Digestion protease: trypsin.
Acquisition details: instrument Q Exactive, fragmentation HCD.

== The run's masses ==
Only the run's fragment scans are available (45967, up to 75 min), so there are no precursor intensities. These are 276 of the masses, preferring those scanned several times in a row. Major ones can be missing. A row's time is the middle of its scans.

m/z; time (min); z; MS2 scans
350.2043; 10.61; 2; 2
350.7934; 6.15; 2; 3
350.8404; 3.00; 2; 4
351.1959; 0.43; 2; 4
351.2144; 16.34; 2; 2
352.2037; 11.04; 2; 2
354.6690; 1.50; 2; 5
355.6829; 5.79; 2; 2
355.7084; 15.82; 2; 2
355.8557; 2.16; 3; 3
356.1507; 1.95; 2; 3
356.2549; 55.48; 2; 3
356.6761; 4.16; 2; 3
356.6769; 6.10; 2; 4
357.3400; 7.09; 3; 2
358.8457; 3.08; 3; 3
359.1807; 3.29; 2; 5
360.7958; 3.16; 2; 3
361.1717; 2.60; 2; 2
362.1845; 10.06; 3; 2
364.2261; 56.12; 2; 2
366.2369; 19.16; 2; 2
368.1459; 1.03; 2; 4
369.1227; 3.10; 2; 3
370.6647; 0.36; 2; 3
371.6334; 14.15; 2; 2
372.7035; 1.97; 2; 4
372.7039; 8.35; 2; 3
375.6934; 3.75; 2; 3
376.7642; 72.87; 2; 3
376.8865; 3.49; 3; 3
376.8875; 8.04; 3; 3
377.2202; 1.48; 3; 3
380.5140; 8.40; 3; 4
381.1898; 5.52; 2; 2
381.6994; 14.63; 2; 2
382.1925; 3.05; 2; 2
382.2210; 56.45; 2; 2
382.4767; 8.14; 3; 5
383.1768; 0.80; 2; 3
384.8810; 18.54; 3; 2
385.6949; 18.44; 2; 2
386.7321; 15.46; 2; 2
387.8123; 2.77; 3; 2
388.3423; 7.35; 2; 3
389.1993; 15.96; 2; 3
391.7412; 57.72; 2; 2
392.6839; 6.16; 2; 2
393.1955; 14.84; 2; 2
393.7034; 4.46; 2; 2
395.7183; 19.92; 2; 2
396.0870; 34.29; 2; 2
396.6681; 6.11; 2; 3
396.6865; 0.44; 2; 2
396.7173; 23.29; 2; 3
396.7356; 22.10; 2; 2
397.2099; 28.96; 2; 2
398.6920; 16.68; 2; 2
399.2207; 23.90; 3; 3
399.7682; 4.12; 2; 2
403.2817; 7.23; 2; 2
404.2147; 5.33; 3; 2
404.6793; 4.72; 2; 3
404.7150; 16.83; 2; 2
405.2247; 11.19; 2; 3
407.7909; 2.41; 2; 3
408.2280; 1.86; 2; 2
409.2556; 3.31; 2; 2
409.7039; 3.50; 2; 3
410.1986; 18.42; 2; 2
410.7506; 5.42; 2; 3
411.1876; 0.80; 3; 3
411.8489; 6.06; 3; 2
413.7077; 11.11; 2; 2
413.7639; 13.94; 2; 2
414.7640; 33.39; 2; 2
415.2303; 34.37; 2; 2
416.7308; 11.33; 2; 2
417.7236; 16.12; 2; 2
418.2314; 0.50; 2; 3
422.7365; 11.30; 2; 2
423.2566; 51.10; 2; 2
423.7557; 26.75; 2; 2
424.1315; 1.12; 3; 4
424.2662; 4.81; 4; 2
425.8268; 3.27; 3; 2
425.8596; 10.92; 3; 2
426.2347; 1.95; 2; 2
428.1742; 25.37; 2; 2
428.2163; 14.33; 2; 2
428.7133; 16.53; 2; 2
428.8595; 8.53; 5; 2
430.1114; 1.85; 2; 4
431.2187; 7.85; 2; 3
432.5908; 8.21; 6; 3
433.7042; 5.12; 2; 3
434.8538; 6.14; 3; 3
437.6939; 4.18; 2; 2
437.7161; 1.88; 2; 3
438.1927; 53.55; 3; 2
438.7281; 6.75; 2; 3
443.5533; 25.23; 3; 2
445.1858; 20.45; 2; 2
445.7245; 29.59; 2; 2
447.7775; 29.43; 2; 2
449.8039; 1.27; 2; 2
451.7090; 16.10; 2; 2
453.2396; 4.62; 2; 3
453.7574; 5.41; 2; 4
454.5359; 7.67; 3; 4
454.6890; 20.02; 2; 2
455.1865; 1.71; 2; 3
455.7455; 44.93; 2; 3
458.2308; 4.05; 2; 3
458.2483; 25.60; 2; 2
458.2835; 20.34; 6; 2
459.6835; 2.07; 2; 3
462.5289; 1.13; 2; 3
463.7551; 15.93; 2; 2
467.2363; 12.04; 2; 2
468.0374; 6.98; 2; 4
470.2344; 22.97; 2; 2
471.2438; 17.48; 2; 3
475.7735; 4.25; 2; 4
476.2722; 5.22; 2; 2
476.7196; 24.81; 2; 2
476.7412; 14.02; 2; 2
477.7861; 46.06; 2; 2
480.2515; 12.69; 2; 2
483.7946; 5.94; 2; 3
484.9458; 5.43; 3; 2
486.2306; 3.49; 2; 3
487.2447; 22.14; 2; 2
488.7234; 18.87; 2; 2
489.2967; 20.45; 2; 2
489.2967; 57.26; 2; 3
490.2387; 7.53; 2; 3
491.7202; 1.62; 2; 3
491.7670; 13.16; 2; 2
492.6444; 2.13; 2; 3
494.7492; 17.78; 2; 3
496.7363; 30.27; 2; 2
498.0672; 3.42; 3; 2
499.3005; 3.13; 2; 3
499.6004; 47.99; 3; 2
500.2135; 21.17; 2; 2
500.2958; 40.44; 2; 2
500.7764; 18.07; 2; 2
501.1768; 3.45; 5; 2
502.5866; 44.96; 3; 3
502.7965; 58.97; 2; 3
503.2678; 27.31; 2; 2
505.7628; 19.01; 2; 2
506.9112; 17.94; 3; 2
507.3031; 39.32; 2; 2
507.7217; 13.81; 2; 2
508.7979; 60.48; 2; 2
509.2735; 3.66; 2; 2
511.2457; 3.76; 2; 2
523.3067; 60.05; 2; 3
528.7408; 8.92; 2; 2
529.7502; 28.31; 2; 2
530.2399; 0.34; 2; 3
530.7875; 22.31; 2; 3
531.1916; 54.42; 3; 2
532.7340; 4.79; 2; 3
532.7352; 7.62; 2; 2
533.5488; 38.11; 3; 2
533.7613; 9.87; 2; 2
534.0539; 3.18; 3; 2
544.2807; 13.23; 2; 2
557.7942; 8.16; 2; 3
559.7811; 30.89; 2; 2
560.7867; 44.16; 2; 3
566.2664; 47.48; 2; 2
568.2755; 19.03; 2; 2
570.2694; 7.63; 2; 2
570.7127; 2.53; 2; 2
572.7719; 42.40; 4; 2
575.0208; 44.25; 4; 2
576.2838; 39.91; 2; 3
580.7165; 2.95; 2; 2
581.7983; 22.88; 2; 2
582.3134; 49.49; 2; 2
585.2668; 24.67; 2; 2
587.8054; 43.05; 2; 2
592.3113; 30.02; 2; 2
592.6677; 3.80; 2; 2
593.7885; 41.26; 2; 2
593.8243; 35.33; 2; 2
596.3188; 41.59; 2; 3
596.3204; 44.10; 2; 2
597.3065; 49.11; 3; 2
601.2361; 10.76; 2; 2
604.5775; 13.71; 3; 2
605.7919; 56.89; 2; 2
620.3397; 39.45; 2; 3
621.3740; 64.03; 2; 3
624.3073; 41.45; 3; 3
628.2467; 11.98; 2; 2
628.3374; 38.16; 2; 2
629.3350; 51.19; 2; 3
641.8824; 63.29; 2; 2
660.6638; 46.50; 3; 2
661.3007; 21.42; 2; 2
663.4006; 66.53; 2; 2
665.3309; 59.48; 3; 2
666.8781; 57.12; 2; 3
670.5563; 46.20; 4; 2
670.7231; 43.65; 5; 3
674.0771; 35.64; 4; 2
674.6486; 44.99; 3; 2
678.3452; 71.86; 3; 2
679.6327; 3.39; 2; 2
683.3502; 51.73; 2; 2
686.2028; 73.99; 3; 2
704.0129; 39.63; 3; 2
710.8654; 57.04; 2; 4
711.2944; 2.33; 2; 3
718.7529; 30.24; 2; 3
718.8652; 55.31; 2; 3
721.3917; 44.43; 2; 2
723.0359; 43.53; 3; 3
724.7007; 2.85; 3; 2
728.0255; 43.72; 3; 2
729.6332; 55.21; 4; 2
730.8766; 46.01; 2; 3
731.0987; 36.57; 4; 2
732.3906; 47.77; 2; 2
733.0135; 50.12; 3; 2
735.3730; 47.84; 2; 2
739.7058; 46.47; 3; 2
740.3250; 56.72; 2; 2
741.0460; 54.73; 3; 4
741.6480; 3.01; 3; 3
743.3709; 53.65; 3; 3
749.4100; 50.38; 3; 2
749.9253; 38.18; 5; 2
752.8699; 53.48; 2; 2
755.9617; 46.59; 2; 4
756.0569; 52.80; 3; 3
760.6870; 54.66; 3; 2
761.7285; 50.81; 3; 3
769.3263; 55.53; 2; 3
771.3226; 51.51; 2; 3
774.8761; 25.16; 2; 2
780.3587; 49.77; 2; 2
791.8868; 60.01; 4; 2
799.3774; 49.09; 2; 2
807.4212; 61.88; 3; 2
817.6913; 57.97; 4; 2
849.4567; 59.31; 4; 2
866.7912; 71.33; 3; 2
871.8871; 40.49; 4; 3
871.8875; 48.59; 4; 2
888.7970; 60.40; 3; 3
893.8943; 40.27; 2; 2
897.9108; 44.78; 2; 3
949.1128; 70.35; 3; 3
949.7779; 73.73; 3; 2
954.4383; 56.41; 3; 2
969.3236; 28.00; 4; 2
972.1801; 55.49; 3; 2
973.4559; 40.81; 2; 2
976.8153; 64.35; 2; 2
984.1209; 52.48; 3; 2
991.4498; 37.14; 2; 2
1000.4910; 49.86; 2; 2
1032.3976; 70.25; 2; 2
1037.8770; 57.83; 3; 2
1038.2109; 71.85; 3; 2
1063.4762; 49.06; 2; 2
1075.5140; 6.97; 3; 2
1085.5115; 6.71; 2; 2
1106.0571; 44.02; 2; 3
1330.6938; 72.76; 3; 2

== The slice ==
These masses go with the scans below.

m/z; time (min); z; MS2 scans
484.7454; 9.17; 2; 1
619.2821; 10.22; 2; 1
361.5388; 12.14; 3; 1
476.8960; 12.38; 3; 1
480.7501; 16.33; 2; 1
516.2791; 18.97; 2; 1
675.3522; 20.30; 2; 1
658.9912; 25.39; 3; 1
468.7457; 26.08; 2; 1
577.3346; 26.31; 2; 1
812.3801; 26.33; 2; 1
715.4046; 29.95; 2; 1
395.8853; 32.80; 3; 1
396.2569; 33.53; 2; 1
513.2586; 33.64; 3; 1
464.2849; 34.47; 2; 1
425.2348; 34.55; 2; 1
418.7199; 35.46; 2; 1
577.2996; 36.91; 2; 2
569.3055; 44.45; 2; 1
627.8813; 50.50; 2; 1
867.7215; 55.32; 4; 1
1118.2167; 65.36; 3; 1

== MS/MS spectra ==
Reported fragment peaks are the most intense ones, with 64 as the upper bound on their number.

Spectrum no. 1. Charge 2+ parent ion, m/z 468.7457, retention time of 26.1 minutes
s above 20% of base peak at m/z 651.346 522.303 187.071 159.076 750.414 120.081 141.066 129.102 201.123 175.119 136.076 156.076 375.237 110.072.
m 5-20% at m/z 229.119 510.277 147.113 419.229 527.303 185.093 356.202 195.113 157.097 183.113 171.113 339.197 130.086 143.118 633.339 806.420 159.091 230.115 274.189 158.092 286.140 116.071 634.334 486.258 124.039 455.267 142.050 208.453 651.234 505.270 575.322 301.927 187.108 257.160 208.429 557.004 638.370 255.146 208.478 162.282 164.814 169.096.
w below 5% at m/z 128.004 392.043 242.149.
First choice: GEVEFTVR (prob. 95%)
Fragment annotation:
m/z 120.081: Imm-F
m/z 158.092: y1-NH3
m/z 159.076: a2
m/z 175.119: y1
m/z 183.113: internal-TV-H2O
m/z 187.071: b2
m/z 201.123: internal-TV
m/z 229.119: internal-EV
m/z 257.160: y2-NH3
m/z 274.189: y2
m/z 286.140: b3
m/z 375.237: y3
m/z 522.303: y4
m/z 633.339: y5-H2O
m/z 651.346: y5
m/z 750.414: y6

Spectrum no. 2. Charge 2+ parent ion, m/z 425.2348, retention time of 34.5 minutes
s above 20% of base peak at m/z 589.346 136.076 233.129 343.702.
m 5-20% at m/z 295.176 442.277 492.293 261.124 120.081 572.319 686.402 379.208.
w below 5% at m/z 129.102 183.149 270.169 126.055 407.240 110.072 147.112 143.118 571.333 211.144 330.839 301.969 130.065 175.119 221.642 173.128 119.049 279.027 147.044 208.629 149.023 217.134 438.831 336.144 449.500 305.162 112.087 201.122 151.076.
First choice: no peptide assigned

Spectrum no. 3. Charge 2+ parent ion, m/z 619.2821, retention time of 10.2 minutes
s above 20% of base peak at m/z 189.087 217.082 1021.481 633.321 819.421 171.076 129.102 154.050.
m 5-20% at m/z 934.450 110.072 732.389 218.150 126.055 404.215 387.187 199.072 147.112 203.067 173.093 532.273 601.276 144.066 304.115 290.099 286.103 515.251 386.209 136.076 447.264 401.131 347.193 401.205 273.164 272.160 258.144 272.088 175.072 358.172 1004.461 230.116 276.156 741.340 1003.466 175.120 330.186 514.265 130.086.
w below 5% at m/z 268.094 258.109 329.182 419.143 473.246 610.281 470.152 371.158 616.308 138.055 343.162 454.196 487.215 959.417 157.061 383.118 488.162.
First choice: SESDSVTQQEK (prob. 99%)
Fragment annotation:
m/z 129.102: y1-H2O
m/z 130.086: y1-NH3
m/z 147.112: y1
m/z 175.072: internal-SD-CO
m/z 189.087: a2
m/z 199.072: b2-H2O
m/z 203.067: internal-SD
m/z 217.082: b2
m/z 230.116: internal-TQ
m/z 258.109: internal-QE
m/z 258.144: y2-H2O
m/z 272.088: internal-SDS-H2O
m/z 276.156: y2
m/z 286.103: b3-H2O
m/z 290.099: internal-SDS
m/z 304.115: b3
m/z 329.182: internal-VTQ
m/z 358.172: internal-TQQ
m/z 387.187: y3-NH3
m/z 401.131: b4-H2O
m/z 401.205: y7-H2O^2+
m/z 404.215: y3
m/z 419.143: b4
m/z 487.215: internal-TQQE
m/z 488.162: b5-H2O
m/z 514.265: y4-H2O
m/z 515.251: y4-NH3
m/z 532.273: y4
m/z 610.281: precursor-H2O^2+
m/z 633.321: y5
m/z 732.389: y6
m/z 819.421: y7
m/z 934.450: y8
m/z 1003.466: y9-H2O
m/z 1004.461: y9-NH3
m/z 1021.481: y9

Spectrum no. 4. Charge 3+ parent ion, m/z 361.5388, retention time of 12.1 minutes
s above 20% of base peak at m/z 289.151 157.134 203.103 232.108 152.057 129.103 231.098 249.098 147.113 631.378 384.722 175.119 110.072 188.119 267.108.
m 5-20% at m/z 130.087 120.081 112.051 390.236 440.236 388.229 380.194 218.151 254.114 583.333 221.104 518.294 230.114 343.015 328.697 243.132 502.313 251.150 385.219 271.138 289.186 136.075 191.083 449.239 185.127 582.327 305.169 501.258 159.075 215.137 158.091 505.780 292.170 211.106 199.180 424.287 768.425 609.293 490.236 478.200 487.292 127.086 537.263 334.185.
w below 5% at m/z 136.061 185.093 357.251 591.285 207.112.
First choice: ALEHLQTAAK selected as M+1 (prob. 99%)
Fragment annotation:
m/z 110.072: Imm-H
m/z 129.103: y1-H2O
m/z 130.087: y1-NH3
m/z 147.113: y1
m/z 157.134: a2
m/z 185.127: b2
m/z 218.151: y2
m/z 289.186: y3
m/z 380.194: internal-LEH
m/z 384.722: y7^2+
m/z 390.236: y4
m/z 440.236: y8-H2O^2+
m/z 449.239: y8^2+
m/z 501.258: y5-NH3
m/z 505.780: y9^2+
m/z 518.294: y5
m/z 631.378: y6
m/z 768.425: y7

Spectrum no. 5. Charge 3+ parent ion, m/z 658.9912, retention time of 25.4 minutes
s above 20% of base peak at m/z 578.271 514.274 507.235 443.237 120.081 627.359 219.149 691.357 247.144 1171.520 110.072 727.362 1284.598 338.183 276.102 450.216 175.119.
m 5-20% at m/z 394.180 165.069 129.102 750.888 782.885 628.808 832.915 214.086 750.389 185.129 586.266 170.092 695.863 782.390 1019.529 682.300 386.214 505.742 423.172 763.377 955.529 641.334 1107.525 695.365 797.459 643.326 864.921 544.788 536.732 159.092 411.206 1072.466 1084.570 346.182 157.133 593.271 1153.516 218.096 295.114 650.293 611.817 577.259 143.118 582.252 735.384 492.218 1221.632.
First choice: VFM(ox)QPAHEGTGIIAGGAM(ox)R (prob. 99%)
Fragment annotation:
m/z 110.072: Imm-H
m/z 120.081: Imm-F
m/z 157.133: internal-IA-CO
m/z 175.119: y1
m/z 185.129: internal-IA
m/z 219.149: a2
m/z 247.144: b2
m/z 276.102: internal-M(ox)Q
m/z 295.114: internal-FM(ox)
m/z 346.182: y7^2+
m/z 386.214: y4-CH4SO
m/z 394.180: b3
m/z 423.172: internal-FM(ox)Q
m/z 443.237: y5-CH4SO
m/z 450.216: y4
m/z 492.218: internal-PAHEG
m/z 507.235: y5
m/z 514.274: y6-CH4SO
m/z 577.259: b11-H2O^2+
m/z 578.271: y6
m/z 586.266: b11^2+
m/z 593.271: internal-PAHEGT
m/z 627.359: y7-CH4SO
m/z 643.326: y13^2+
m/z 691.357: y7
m/z 695.365: y15-CH4SO^2+
m/z 695.863: y15-CH4SO^2+ 13C
m/z 727.362: y15^2+
m/z 763.377: b15^2+
m/z 782.390: y16-H2O^2+
m/z 782.885: b16-H2O^2+
m/z 797.459: y9-CH4SO
m/z 955.529: y11-CH4SO
m/z 1019.529: y11
m/z 1084.570: y12-CH4SO
m/z 1107.525: b11-CH4SO
m/z 1153.516: b11-H2O
m/z 1171.520: b11
m/z 1221.632: y13-CH4SO
m/z 1284.598: b12

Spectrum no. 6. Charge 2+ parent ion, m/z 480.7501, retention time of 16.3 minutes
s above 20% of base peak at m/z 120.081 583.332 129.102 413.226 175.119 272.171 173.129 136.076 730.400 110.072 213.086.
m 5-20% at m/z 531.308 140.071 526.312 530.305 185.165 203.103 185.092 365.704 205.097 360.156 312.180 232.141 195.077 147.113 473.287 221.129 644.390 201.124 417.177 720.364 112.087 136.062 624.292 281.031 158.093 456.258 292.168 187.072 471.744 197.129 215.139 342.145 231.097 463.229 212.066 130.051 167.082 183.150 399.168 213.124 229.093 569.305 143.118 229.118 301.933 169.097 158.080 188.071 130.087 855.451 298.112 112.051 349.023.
First choice: ETFGLTHR (prob. 99%)
Fragment annotation:
m/z 110.072: Imm-H
m/z 112.087: Imm-R-NH3
m/z 120.081: Imm-F
m/z 158.093: y1-NH3
m/z 175.119: y1
m/z 197.129: internal-LT-H2O
m/z 203.103: a2
m/z 205.097: internal-FG
m/z 213.086: b2-H2O
m/z 215.139: internal-LT
m/z 231.097: b2
m/z 292.168: y5^2+
m/z 312.180: y2
m/z 360.156: b3-H2O
m/z 365.704: y6^2+
m/z 413.226: y3
m/z 417.177: b4-H2O
m/z 471.744: precursor-H2O^2+
m/z 526.312: y4
m/z 583.332: y5
m/z 730.400: y6

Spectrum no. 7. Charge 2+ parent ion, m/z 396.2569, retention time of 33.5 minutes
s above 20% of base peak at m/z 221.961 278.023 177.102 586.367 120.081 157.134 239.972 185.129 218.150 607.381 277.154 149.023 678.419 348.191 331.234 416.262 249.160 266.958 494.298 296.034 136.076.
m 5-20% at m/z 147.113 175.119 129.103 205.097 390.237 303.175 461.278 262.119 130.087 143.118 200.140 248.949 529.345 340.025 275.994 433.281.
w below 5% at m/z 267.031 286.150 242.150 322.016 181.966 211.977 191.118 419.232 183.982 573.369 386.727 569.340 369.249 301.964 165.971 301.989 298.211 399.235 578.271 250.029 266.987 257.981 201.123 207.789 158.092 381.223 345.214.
First choice: LALYIAK (prob. 99%)
Fragment annotation:
m/z 129.103: y1-H2O
m/z 130.087: y1-NH3
m/z 136.076: Imm-Y
m/z 147.113: y1
m/z 157.134: a2
m/z 185.129: b2
m/z 200.140: y2-H2O
m/z 201.123: y2-NH3
m/z 218.150: y2
m/z 298.211: b3
m/z 331.234: y3
m/z 348.191: internal-ALY
m/z 390.237: internal-LYI
m/z 433.281: a4
m/z 461.278: b4
m/z 494.298: y4
m/z 607.381: y5
m/z 678.419: y6

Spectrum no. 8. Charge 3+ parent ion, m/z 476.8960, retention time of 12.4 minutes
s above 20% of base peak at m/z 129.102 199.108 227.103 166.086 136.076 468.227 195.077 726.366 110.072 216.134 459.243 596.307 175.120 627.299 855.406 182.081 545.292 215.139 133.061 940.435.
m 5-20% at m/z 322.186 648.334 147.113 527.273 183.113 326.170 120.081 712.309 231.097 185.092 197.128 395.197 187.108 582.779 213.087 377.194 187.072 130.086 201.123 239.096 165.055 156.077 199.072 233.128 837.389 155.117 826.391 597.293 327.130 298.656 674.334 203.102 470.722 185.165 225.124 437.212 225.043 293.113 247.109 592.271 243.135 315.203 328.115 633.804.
First choice: VM(ox)EINTEHHFR (prob. 99%)
Fragment annotation:
m/z 110.072: Imm-H
m/z 120.081: Imm-F
m/z 175.120: y1
m/z 183.113: b2-CH4SO
m/z 247.109: b2
m/z 298.656: y4^2+
m/z 322.186: y2
m/z 459.243: y3
m/z 470.722: y7^2+
m/z 527.273: y8^2+
m/z 582.779: y9-H2O^2+
m/z 596.307: y4
m/z 826.391: y6
m/z 940.435: y7

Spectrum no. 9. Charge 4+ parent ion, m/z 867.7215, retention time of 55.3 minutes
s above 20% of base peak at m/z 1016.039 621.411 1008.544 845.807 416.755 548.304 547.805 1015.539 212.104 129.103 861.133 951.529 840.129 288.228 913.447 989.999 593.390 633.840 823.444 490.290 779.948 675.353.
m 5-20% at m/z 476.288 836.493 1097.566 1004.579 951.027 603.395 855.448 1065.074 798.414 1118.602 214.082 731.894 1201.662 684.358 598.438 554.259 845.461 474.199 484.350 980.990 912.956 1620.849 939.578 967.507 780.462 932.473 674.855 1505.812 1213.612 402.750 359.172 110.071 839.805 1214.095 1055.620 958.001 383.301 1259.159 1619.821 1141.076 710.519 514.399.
First choice: no reliable match

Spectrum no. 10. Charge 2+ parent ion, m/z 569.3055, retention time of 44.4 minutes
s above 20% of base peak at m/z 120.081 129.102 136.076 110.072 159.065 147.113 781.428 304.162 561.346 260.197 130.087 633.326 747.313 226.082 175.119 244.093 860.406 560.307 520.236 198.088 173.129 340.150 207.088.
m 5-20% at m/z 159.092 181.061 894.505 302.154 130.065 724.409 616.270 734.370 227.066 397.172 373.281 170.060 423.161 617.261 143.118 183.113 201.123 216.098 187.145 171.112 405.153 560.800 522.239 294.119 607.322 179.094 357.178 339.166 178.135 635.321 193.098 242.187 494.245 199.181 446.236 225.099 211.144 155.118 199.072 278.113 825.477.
First choice: QDLGYGMLLK (prob. 99%)
Fragment annotation:
m/z 129.102: y1-H2O
m/z 130.087: y1-NH3
m/z 136.076: Imm-Y
m/z 143.118: internal-LG-CO
m/z 147.113: y1
m/z 171.112: internal-LG
m/z 216.098: a2
m/z 226.082: b2-H2O
m/z 227.066: b2-NH3
m/z 242.187: y2-H2O
m/z 244.093: b2
m/z 260.197: y2
m/z 278.113: internal-GYG
m/z 302.154: internal-GML
m/z 339.166: b3-H2O
m/z 340.150: b3-NH3
m/z 357.178: b3
m/z 373.281: y3
m/z 397.172: b4-NH3
m/z 561.346: y5
m/z 616.270: b6-H2O
m/z 617.261: b6-NH3
m/z 724.409: y6
m/z 747.313: b7-H2O
m/z 781.428: y7
m/z 894.505: y8

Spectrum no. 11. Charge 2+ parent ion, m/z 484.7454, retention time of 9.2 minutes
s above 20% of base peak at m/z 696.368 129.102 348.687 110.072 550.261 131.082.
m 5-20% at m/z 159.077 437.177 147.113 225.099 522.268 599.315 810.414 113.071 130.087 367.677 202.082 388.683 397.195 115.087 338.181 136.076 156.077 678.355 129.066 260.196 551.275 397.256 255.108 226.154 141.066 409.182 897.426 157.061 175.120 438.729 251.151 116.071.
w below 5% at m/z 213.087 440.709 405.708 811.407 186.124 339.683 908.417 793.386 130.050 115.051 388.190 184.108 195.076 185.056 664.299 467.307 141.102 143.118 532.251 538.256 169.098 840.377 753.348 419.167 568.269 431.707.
First choice: ASNPDSHLK (prob. 99%)
Fragment annotation:
m/z 110.072: Imm-H
m/z 129.102: y1-H2O
m/z 130.087: y1-NH3
m/z 131.082: a2
m/z 141.066: b2-H2O
m/z 147.113: y1
m/z 159.077: b2
m/z 202.082: internal-SN
m/z 213.087: internal-PD
m/z 225.099: internal-SH
m/z 251.151: internal-HL
m/z 255.108: b3-H2O
m/z 260.196: y2
m/z 338.181: internal-SHL
m/z 339.683: y6-H2O^2+
m/z 348.687: y6^2+
m/z 397.195: y7-NH3^2+
m/z 397.256: y3
m/z 405.708: y7^2+
m/z 437.177: internal-PDSH
m/z 440.709: y8-NH3^2+
m/z 550.261: internal-PDSHL
m/z 599.315: y5
m/z 678.355: y6-H2O
m/z 696.368: y6
m/z 793.386: y7-NH3
m/z 810.414: y7

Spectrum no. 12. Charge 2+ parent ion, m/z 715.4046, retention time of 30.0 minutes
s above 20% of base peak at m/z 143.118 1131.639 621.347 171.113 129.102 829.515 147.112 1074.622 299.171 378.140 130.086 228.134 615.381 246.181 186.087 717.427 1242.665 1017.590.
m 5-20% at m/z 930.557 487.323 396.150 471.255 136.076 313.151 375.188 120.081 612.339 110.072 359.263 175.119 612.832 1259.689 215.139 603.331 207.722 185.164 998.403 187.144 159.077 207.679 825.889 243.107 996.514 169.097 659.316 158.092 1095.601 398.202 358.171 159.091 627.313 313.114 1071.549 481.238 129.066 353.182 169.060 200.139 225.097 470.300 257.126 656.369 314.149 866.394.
First choice: AVQGGSTLTQQLVK (prob. 99%)
Fragment annotation:
m/z 129.102: y1-H2O
m/z 130.086: y1-NH3
m/z 143.118: a2
m/z 147.112: y1
m/z 158.092: internal-QG-CO
m/z 171.113: b2
m/z 186.087: internal-QG
m/z 187.144: internal-TL-CO
m/z 200.139: internal-VQ-CO
m/z 215.139: internal-TL
m/z 228.134: internal-VQ
m/z 243.107: internal-QGG
m/z 246.181: y2
m/z 257.126: internal-QQ
m/z 299.171: b3
m/z 358.171: internal-TQQ
m/z 359.263: y3
m/z 470.300: y4-NH3
m/z 471.255: internal-LTQQ
m/z 487.323: y4
m/z 615.381: y5
m/z 621.347: y12-H2O^2+
m/z 829.515: y7
m/z 930.557: y8
m/z 1017.590: y9
m/z 1071.549: b11
m/z 1074.622: y10
m/z 1131.639: y11
m/z 1242.665: y12-NH3
m/z 1259.689: y12

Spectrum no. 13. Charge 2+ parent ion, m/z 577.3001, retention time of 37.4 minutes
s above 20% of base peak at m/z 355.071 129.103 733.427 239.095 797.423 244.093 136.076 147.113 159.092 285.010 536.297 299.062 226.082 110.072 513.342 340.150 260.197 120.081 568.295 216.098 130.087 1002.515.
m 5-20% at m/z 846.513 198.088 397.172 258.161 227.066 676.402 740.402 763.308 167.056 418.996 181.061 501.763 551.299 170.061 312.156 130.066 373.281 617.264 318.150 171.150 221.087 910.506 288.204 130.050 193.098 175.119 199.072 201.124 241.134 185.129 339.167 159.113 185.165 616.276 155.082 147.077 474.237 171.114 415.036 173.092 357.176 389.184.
Against scan 10, this peptide measures about 15.99 Da heavier. Shared peaks include scan 10's b2, b3, y1, y2 and y3. Moved by the same mass: that scan's y6 to 740.402, y7 to 797.423, y8 to 910.506.
First choice: QDLGYGM(ox)LLK (prob. 99%)
Fragment annotation:
m/z 129.103: y1-H2O
m/z 130.087: y1-NH3
m/z 136.076: Imm-Y
m/z 147.113: y1
m/z 216.098: a2
m/z 226.082: b2-H2O
m/z 227.066: b2-NH3
m/z 244.093: b2
m/z 260.197: y2
m/z 318.150: internal-GM(ox)L
m/z 339.167: b3-H2O
m/z 340.150: b3-NH3
m/z 357.176: b3
m/z 373.281: y3
m/z 397.172: b4-NH3
m/z 513.342: y5-CH4SO
m/z 568.295: precursor-H2O^2+
m/z 616.276: b6-H2O
m/z 617.264: b6-NH3
m/z 676.402: y6-CH4SO
m/z 733.427: y7-CH4SO
m/z 740.402: y6
m/z 763.308: b7-H2O
m/z 797.423: y7
m/z 846.513: y8-CH4SO
m/z 910.506: y8

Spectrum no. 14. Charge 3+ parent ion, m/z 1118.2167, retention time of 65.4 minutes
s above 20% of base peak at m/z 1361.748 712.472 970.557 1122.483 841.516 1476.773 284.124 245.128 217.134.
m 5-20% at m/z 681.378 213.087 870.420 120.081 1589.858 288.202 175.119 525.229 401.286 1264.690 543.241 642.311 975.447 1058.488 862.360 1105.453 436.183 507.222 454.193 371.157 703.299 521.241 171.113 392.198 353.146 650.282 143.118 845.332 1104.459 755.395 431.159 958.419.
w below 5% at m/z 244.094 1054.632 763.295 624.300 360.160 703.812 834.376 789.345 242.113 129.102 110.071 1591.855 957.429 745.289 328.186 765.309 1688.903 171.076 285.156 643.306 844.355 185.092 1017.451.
First choice: GINESDM(ox)VLM(ox)PDASTAVLDPFFEEPTLIIR (prob. 99%)
Fragment annotation:
m/z 120.081: Imm-F
m/z 143.118: a2
m/z 171.113: b2
m/z 175.119: y1
m/z 185.092: internal-PD-CO
m/z 213.087: internal-PD
m/z 217.134: internal-PF-CO
m/z 244.094: internal-NE
m/z 245.128: internal-PF
m/z 284.124: internal-PDA
m/z 285.156: b3
m/z 288.202: y2
m/z 328.186: internal-VLD
m/z 371.157: internal-PDAS
m/z 392.198: internal-PFF
m/z 401.286: y3
m/z 431.159: internal-M(ox)PDA
m/z 507.222: internal-DPFF
m/z 521.241: internal-PFFE
m/z 543.241: internal-PDASTA
m/z 650.282: internal-PFFEE
m/z 681.378: y11^2+
m/z 712.472: y6
m/z 745.289: b7-H2O
m/z 763.295: b7
m/z 841.516: y7
m/z 844.355: b8-H2O
m/z 845.332: b8-NH3
m/z 862.360: b8
m/z 957.429: b9-H2O
m/z 958.419: b9-NH3
m/z 970.557: y8
m/z 975.447: b9
m/z 1058.488: b10-CH4SO
m/z 1104.459: b10-H2O
m/z 1105.453: b10-NH3
m/z 1122.483: b10
m/z 1264.690: y10
m/z 1361.748: y11
m/z 1476.773: y12
m/z 1589.858: y13

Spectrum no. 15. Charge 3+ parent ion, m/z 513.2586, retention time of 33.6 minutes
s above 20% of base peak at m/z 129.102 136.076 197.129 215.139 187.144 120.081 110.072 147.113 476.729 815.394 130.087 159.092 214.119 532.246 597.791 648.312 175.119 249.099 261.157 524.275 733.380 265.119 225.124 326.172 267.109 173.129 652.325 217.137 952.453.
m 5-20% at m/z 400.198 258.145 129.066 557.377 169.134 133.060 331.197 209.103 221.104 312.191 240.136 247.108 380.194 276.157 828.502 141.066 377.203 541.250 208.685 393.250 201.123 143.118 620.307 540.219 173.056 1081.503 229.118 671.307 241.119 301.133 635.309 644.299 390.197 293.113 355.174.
First choice: ELTLEHYQFTEK (prob. 99%)
Fragment annotation:
m/z 110.072: Imm-H
m/z 120.081: Imm-F
m/z 129.102: y1-H2O
m/z 130.087: y1-NH3
m/z 136.076: Imm-Y
m/z 147.113: y1
m/z 215.139: a2
m/z 225.124: b2-H2O
m/z 249.099: internal-EH-H2O
m/z 258.145: y2-H2O
m/z 267.109: internal-EH
m/z 276.157: y2
m/z 326.172: b3-H2O
m/z 377.203: y3
m/z 380.194: internal-LEH
m/z 476.729: y7^2+
m/z 524.275: y4
m/z 532.246: y8-H2O^2+
m/z 541.250: y8^2+
m/z 597.791: y9^2+
m/z 635.309: y5-NH3
m/z 648.312: y10^2+
m/z 652.325: y5
m/z 815.394: y6
m/z 952.453: y7
m/z 1081.503: y8

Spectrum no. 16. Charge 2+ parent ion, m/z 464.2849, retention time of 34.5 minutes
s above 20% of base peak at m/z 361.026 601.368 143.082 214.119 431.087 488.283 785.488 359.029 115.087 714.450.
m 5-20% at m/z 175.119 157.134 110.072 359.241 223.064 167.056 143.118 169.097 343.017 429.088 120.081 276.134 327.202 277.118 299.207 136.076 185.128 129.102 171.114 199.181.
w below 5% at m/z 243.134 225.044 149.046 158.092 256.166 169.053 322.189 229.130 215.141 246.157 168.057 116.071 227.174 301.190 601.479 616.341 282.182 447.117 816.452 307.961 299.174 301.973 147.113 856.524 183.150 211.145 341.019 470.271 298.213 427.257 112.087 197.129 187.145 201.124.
First choice: AAALIEIAR (prob. 99%)
Fragment annotation:
m/z 112.087: Imm-R-NH3
m/z 115.087: a2
m/z 143.082: b2
m/z 157.134: internal-AL-CO
m/z 158.092: y1-NH3
m/z 175.119: y1
m/z 185.128: internal-AL
m/z 199.181: internal-LI-CO
m/z 214.119: b3
m/z 215.141: internal-IE-CO
m/z 227.174: internal-LI
m/z 229.130: y2-NH3
m/z 243.134: internal-IE
m/z 246.157: y2
m/z 256.166: internal-AAL
m/z 298.213: internal-ALI
m/z 299.207: a4
m/z 301.190: y5^2+
m/z 327.202: b4
m/z 359.241: y3
m/z 427.257: internal-ALIE
m/z 470.271: y4-H2O
m/z 488.283: y4
m/z 601.368: y5
m/z 714.450: y6
m/z 785.488: y7
m/z 856.524: y8

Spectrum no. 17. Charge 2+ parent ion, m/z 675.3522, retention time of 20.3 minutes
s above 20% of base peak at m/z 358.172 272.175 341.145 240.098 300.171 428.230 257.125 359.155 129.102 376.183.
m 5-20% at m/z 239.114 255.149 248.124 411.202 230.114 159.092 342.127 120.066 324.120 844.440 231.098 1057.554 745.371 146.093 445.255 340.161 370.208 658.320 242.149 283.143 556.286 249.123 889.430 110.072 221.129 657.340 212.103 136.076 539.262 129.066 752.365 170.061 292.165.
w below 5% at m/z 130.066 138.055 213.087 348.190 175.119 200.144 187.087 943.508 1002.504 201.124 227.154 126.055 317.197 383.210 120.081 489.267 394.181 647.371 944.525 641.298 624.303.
First choice: TFVLHQQYGTR (prob. 90%)
Fragment annotation:
m/z 110.072: Imm-H
m/z 120.081: Imm-F
m/z 136.076: Imm-Y
m/z 175.119: y1
m/z 221.129: a2
m/z 249.123: b2
m/z 348.190: b3
m/z 624.303: y5
m/z 752.365: y6
m/z 889.430: y7
m/z 1002.504: y8

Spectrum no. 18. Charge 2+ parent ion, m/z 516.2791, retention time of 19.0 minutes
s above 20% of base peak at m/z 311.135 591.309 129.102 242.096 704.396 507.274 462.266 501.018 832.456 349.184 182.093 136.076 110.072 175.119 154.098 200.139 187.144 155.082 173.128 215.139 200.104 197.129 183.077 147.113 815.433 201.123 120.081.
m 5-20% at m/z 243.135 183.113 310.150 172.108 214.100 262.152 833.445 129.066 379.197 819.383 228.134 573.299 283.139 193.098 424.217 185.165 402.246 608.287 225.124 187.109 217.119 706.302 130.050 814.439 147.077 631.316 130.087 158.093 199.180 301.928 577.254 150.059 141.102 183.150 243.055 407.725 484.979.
First choice: QAQLELSSR (prob. 99%)
Fragment annotation:
m/z 158.093: y1-NH3
m/z 172.108: a2
m/z 173.128: internal-LS-CO
m/z 175.119: y1
m/z 182.093: b2-H2O
m/z 183.077: b2-NH3
m/z 183.113: internal-LS-H2O
m/z 200.104: b2
m/z 201.123: internal-LS
m/z 215.139: internal-LE-CO
m/z 225.124: internal-LE-H2O
m/z 243.135: internal-LE
m/z 262.152: y2
m/z 310.150: b3-H2O
m/z 311.135: b3-NH3
m/z 349.184: y3
m/z 407.725: y7-H2O^2+
m/z 424.217: b4-NH3
m/z 462.266: y4
m/z 507.274: precursor-H2O^2+
m/z 573.299: y5-H2O
m/z 591.309: y5
m/z 704.396: y6
m/z 814.439: y7-H2O
m/z 815.433: y7-NH3
m/z 832.456: y7

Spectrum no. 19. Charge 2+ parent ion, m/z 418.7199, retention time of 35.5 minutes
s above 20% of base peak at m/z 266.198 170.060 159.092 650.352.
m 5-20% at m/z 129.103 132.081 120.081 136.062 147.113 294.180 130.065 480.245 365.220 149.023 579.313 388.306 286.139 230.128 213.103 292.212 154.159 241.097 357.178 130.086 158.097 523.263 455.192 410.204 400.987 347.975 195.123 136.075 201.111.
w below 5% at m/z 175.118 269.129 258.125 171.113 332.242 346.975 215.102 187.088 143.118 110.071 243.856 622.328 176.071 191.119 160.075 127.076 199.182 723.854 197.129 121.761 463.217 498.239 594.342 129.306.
First choice: WAVDAFK (prob. 99%)
Fragment annotation:
m/z 120.081: Imm-F
m/z 129.103: y1-H2O
m/z 130.086: y1-NH3
m/z 147.113: y1
m/z 159.092: Imm-W
m/z 230.128: a2
m/z 258.125: b2
m/z 286.139: internal-AVD
m/z 294.180: y2
m/z 357.178: internal-AVDA
m/z 365.220: y3
m/z 410.204: precursor-NH3^2+
m/z 463.217: y4-NH3
m/z 480.245: y4
m/z 579.313: y5
m/z 650.352: y6

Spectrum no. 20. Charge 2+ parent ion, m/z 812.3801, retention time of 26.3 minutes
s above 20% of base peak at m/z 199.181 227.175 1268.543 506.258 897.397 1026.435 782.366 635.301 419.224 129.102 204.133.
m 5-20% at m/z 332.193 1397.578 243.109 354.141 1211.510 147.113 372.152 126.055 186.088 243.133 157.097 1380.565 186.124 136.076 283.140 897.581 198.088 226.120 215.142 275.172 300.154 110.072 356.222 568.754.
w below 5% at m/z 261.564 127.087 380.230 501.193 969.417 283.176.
First choice: unknown

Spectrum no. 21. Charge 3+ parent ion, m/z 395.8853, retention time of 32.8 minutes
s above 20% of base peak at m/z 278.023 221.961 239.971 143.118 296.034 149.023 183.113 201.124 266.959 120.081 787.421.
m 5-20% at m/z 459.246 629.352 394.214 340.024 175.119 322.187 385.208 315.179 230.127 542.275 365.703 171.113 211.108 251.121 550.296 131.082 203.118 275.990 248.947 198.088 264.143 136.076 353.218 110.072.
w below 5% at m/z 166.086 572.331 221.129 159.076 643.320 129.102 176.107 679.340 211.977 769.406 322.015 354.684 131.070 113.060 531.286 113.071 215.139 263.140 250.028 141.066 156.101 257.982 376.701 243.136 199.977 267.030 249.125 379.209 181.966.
First choice: EVGIGTGLHFR (prob. 99%)
Fragment annotation:
m/z 110.072: Imm-H
m/z 120.081: Imm-F
m/z 175.119: y1
m/z 201.124: a2
m/z 211.108: b2-H2O
m/z 230.127: y3^2+
m/z 315.179: y5^2+
m/z 322.187: y2
m/z 365.703: y6^2+
m/z 385.208: y7-H2O^2+
m/z 394.214: y7^2+
m/z 459.246: y3
m/z 572.331: y4
m/z 629.352: y5
m/z 769.406: y7-H2O
m/z 787.421: y7

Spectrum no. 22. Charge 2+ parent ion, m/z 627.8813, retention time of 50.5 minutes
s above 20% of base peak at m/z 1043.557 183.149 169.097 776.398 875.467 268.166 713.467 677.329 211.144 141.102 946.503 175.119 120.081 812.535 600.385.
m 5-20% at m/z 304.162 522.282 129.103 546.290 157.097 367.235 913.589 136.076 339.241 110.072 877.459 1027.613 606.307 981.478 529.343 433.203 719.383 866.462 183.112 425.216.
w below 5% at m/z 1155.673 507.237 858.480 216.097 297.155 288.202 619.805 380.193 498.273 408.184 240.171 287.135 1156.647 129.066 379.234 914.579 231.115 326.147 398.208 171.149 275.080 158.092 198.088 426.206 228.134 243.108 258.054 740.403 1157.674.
First choice: VGANTVLAQIIR (prob. 99%)
Fragment annotation:
m/z 129.103: a2
m/z 157.097: b2
m/z 158.092: y1-NH3
m/z 175.119: y1
m/z 228.134: b3
m/z 288.202: y2
m/z 425.216: b5-H2O
m/z 426.206: b5-NH3
m/z 529.343: y4
m/z 600.385: y5
m/z 713.467: y6
m/z 812.535: y7
m/z 913.589: y8
m/z 1027.613: y9
m/z 1155.673: y11
Likely co-fragmented peptide: QFDFLVNSMR (2+), giving y4 507.237, y5 606.307, y6 719.383, y8 981.478

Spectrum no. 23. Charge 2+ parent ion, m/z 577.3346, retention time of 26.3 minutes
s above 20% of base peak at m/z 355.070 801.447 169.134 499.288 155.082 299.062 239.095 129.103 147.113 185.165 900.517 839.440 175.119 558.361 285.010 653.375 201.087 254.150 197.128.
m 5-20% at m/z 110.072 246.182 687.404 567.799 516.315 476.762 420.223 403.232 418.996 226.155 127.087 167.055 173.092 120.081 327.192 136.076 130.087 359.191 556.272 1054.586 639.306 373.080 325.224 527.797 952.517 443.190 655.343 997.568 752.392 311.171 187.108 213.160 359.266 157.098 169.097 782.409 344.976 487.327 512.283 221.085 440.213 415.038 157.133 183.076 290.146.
First choice: VGPVNEAQIVK (prob. 99%)
Fragment annotation:
m/z 129.103: a2
m/z 130.087: y1-NH3
m/z 147.113: y1
m/z 157.098: b2
m/z 226.155: a3
m/z 246.182: y2
m/z 254.150: b3
m/z 311.171: internal-PVN
m/z 359.266: y3
m/z 440.213: internal-PVNE
m/z 443.190: internal-NEAQ
m/z 487.327: y4
m/z 499.288: y9^2+
m/z 527.797: y10^2+
m/z 558.361: y5
m/z 639.306: internal-PVNEAQ
m/z 687.404: y6
m/z 801.447: y7
m/z 900.517: y8
m/z 997.568: y9
m/z 1054.586: y10

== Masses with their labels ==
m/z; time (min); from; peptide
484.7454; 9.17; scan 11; ASNPDSHLK
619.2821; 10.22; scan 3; SESDSVTQQEK
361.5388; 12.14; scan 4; ALEHLQTAAK selected as M+1
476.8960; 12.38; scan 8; VM(ox)EINTEHHFR
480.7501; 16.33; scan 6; ETFGLTHR
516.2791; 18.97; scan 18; QAQLELSSR
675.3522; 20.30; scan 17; TFVLHQQYGTR
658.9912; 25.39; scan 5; VFM(ox)QPAHEGTGIIAGGAM(ox)R
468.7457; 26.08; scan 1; GEVEFTVR
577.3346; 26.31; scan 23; VGPVNEAQIVK
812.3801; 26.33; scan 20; unassigned
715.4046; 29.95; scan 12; AVQGGSTLTQQLVK
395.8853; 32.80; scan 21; EVGIGTGLHFR
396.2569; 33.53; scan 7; LALYIAK
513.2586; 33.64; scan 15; ELTLEHYQFTEK
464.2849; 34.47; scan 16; AAALIEIAR
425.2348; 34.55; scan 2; unassigned
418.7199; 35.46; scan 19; WAVDAFK
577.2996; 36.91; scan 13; QDLGYGM(ox)LLK
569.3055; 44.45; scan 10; QDLGYGMLLK
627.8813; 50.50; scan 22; VGANTVLAQIIR
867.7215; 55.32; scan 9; unassigned
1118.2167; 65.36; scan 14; GINESDM(ox)VLM(ox)PDASTAVLDPFFEEPTLIIR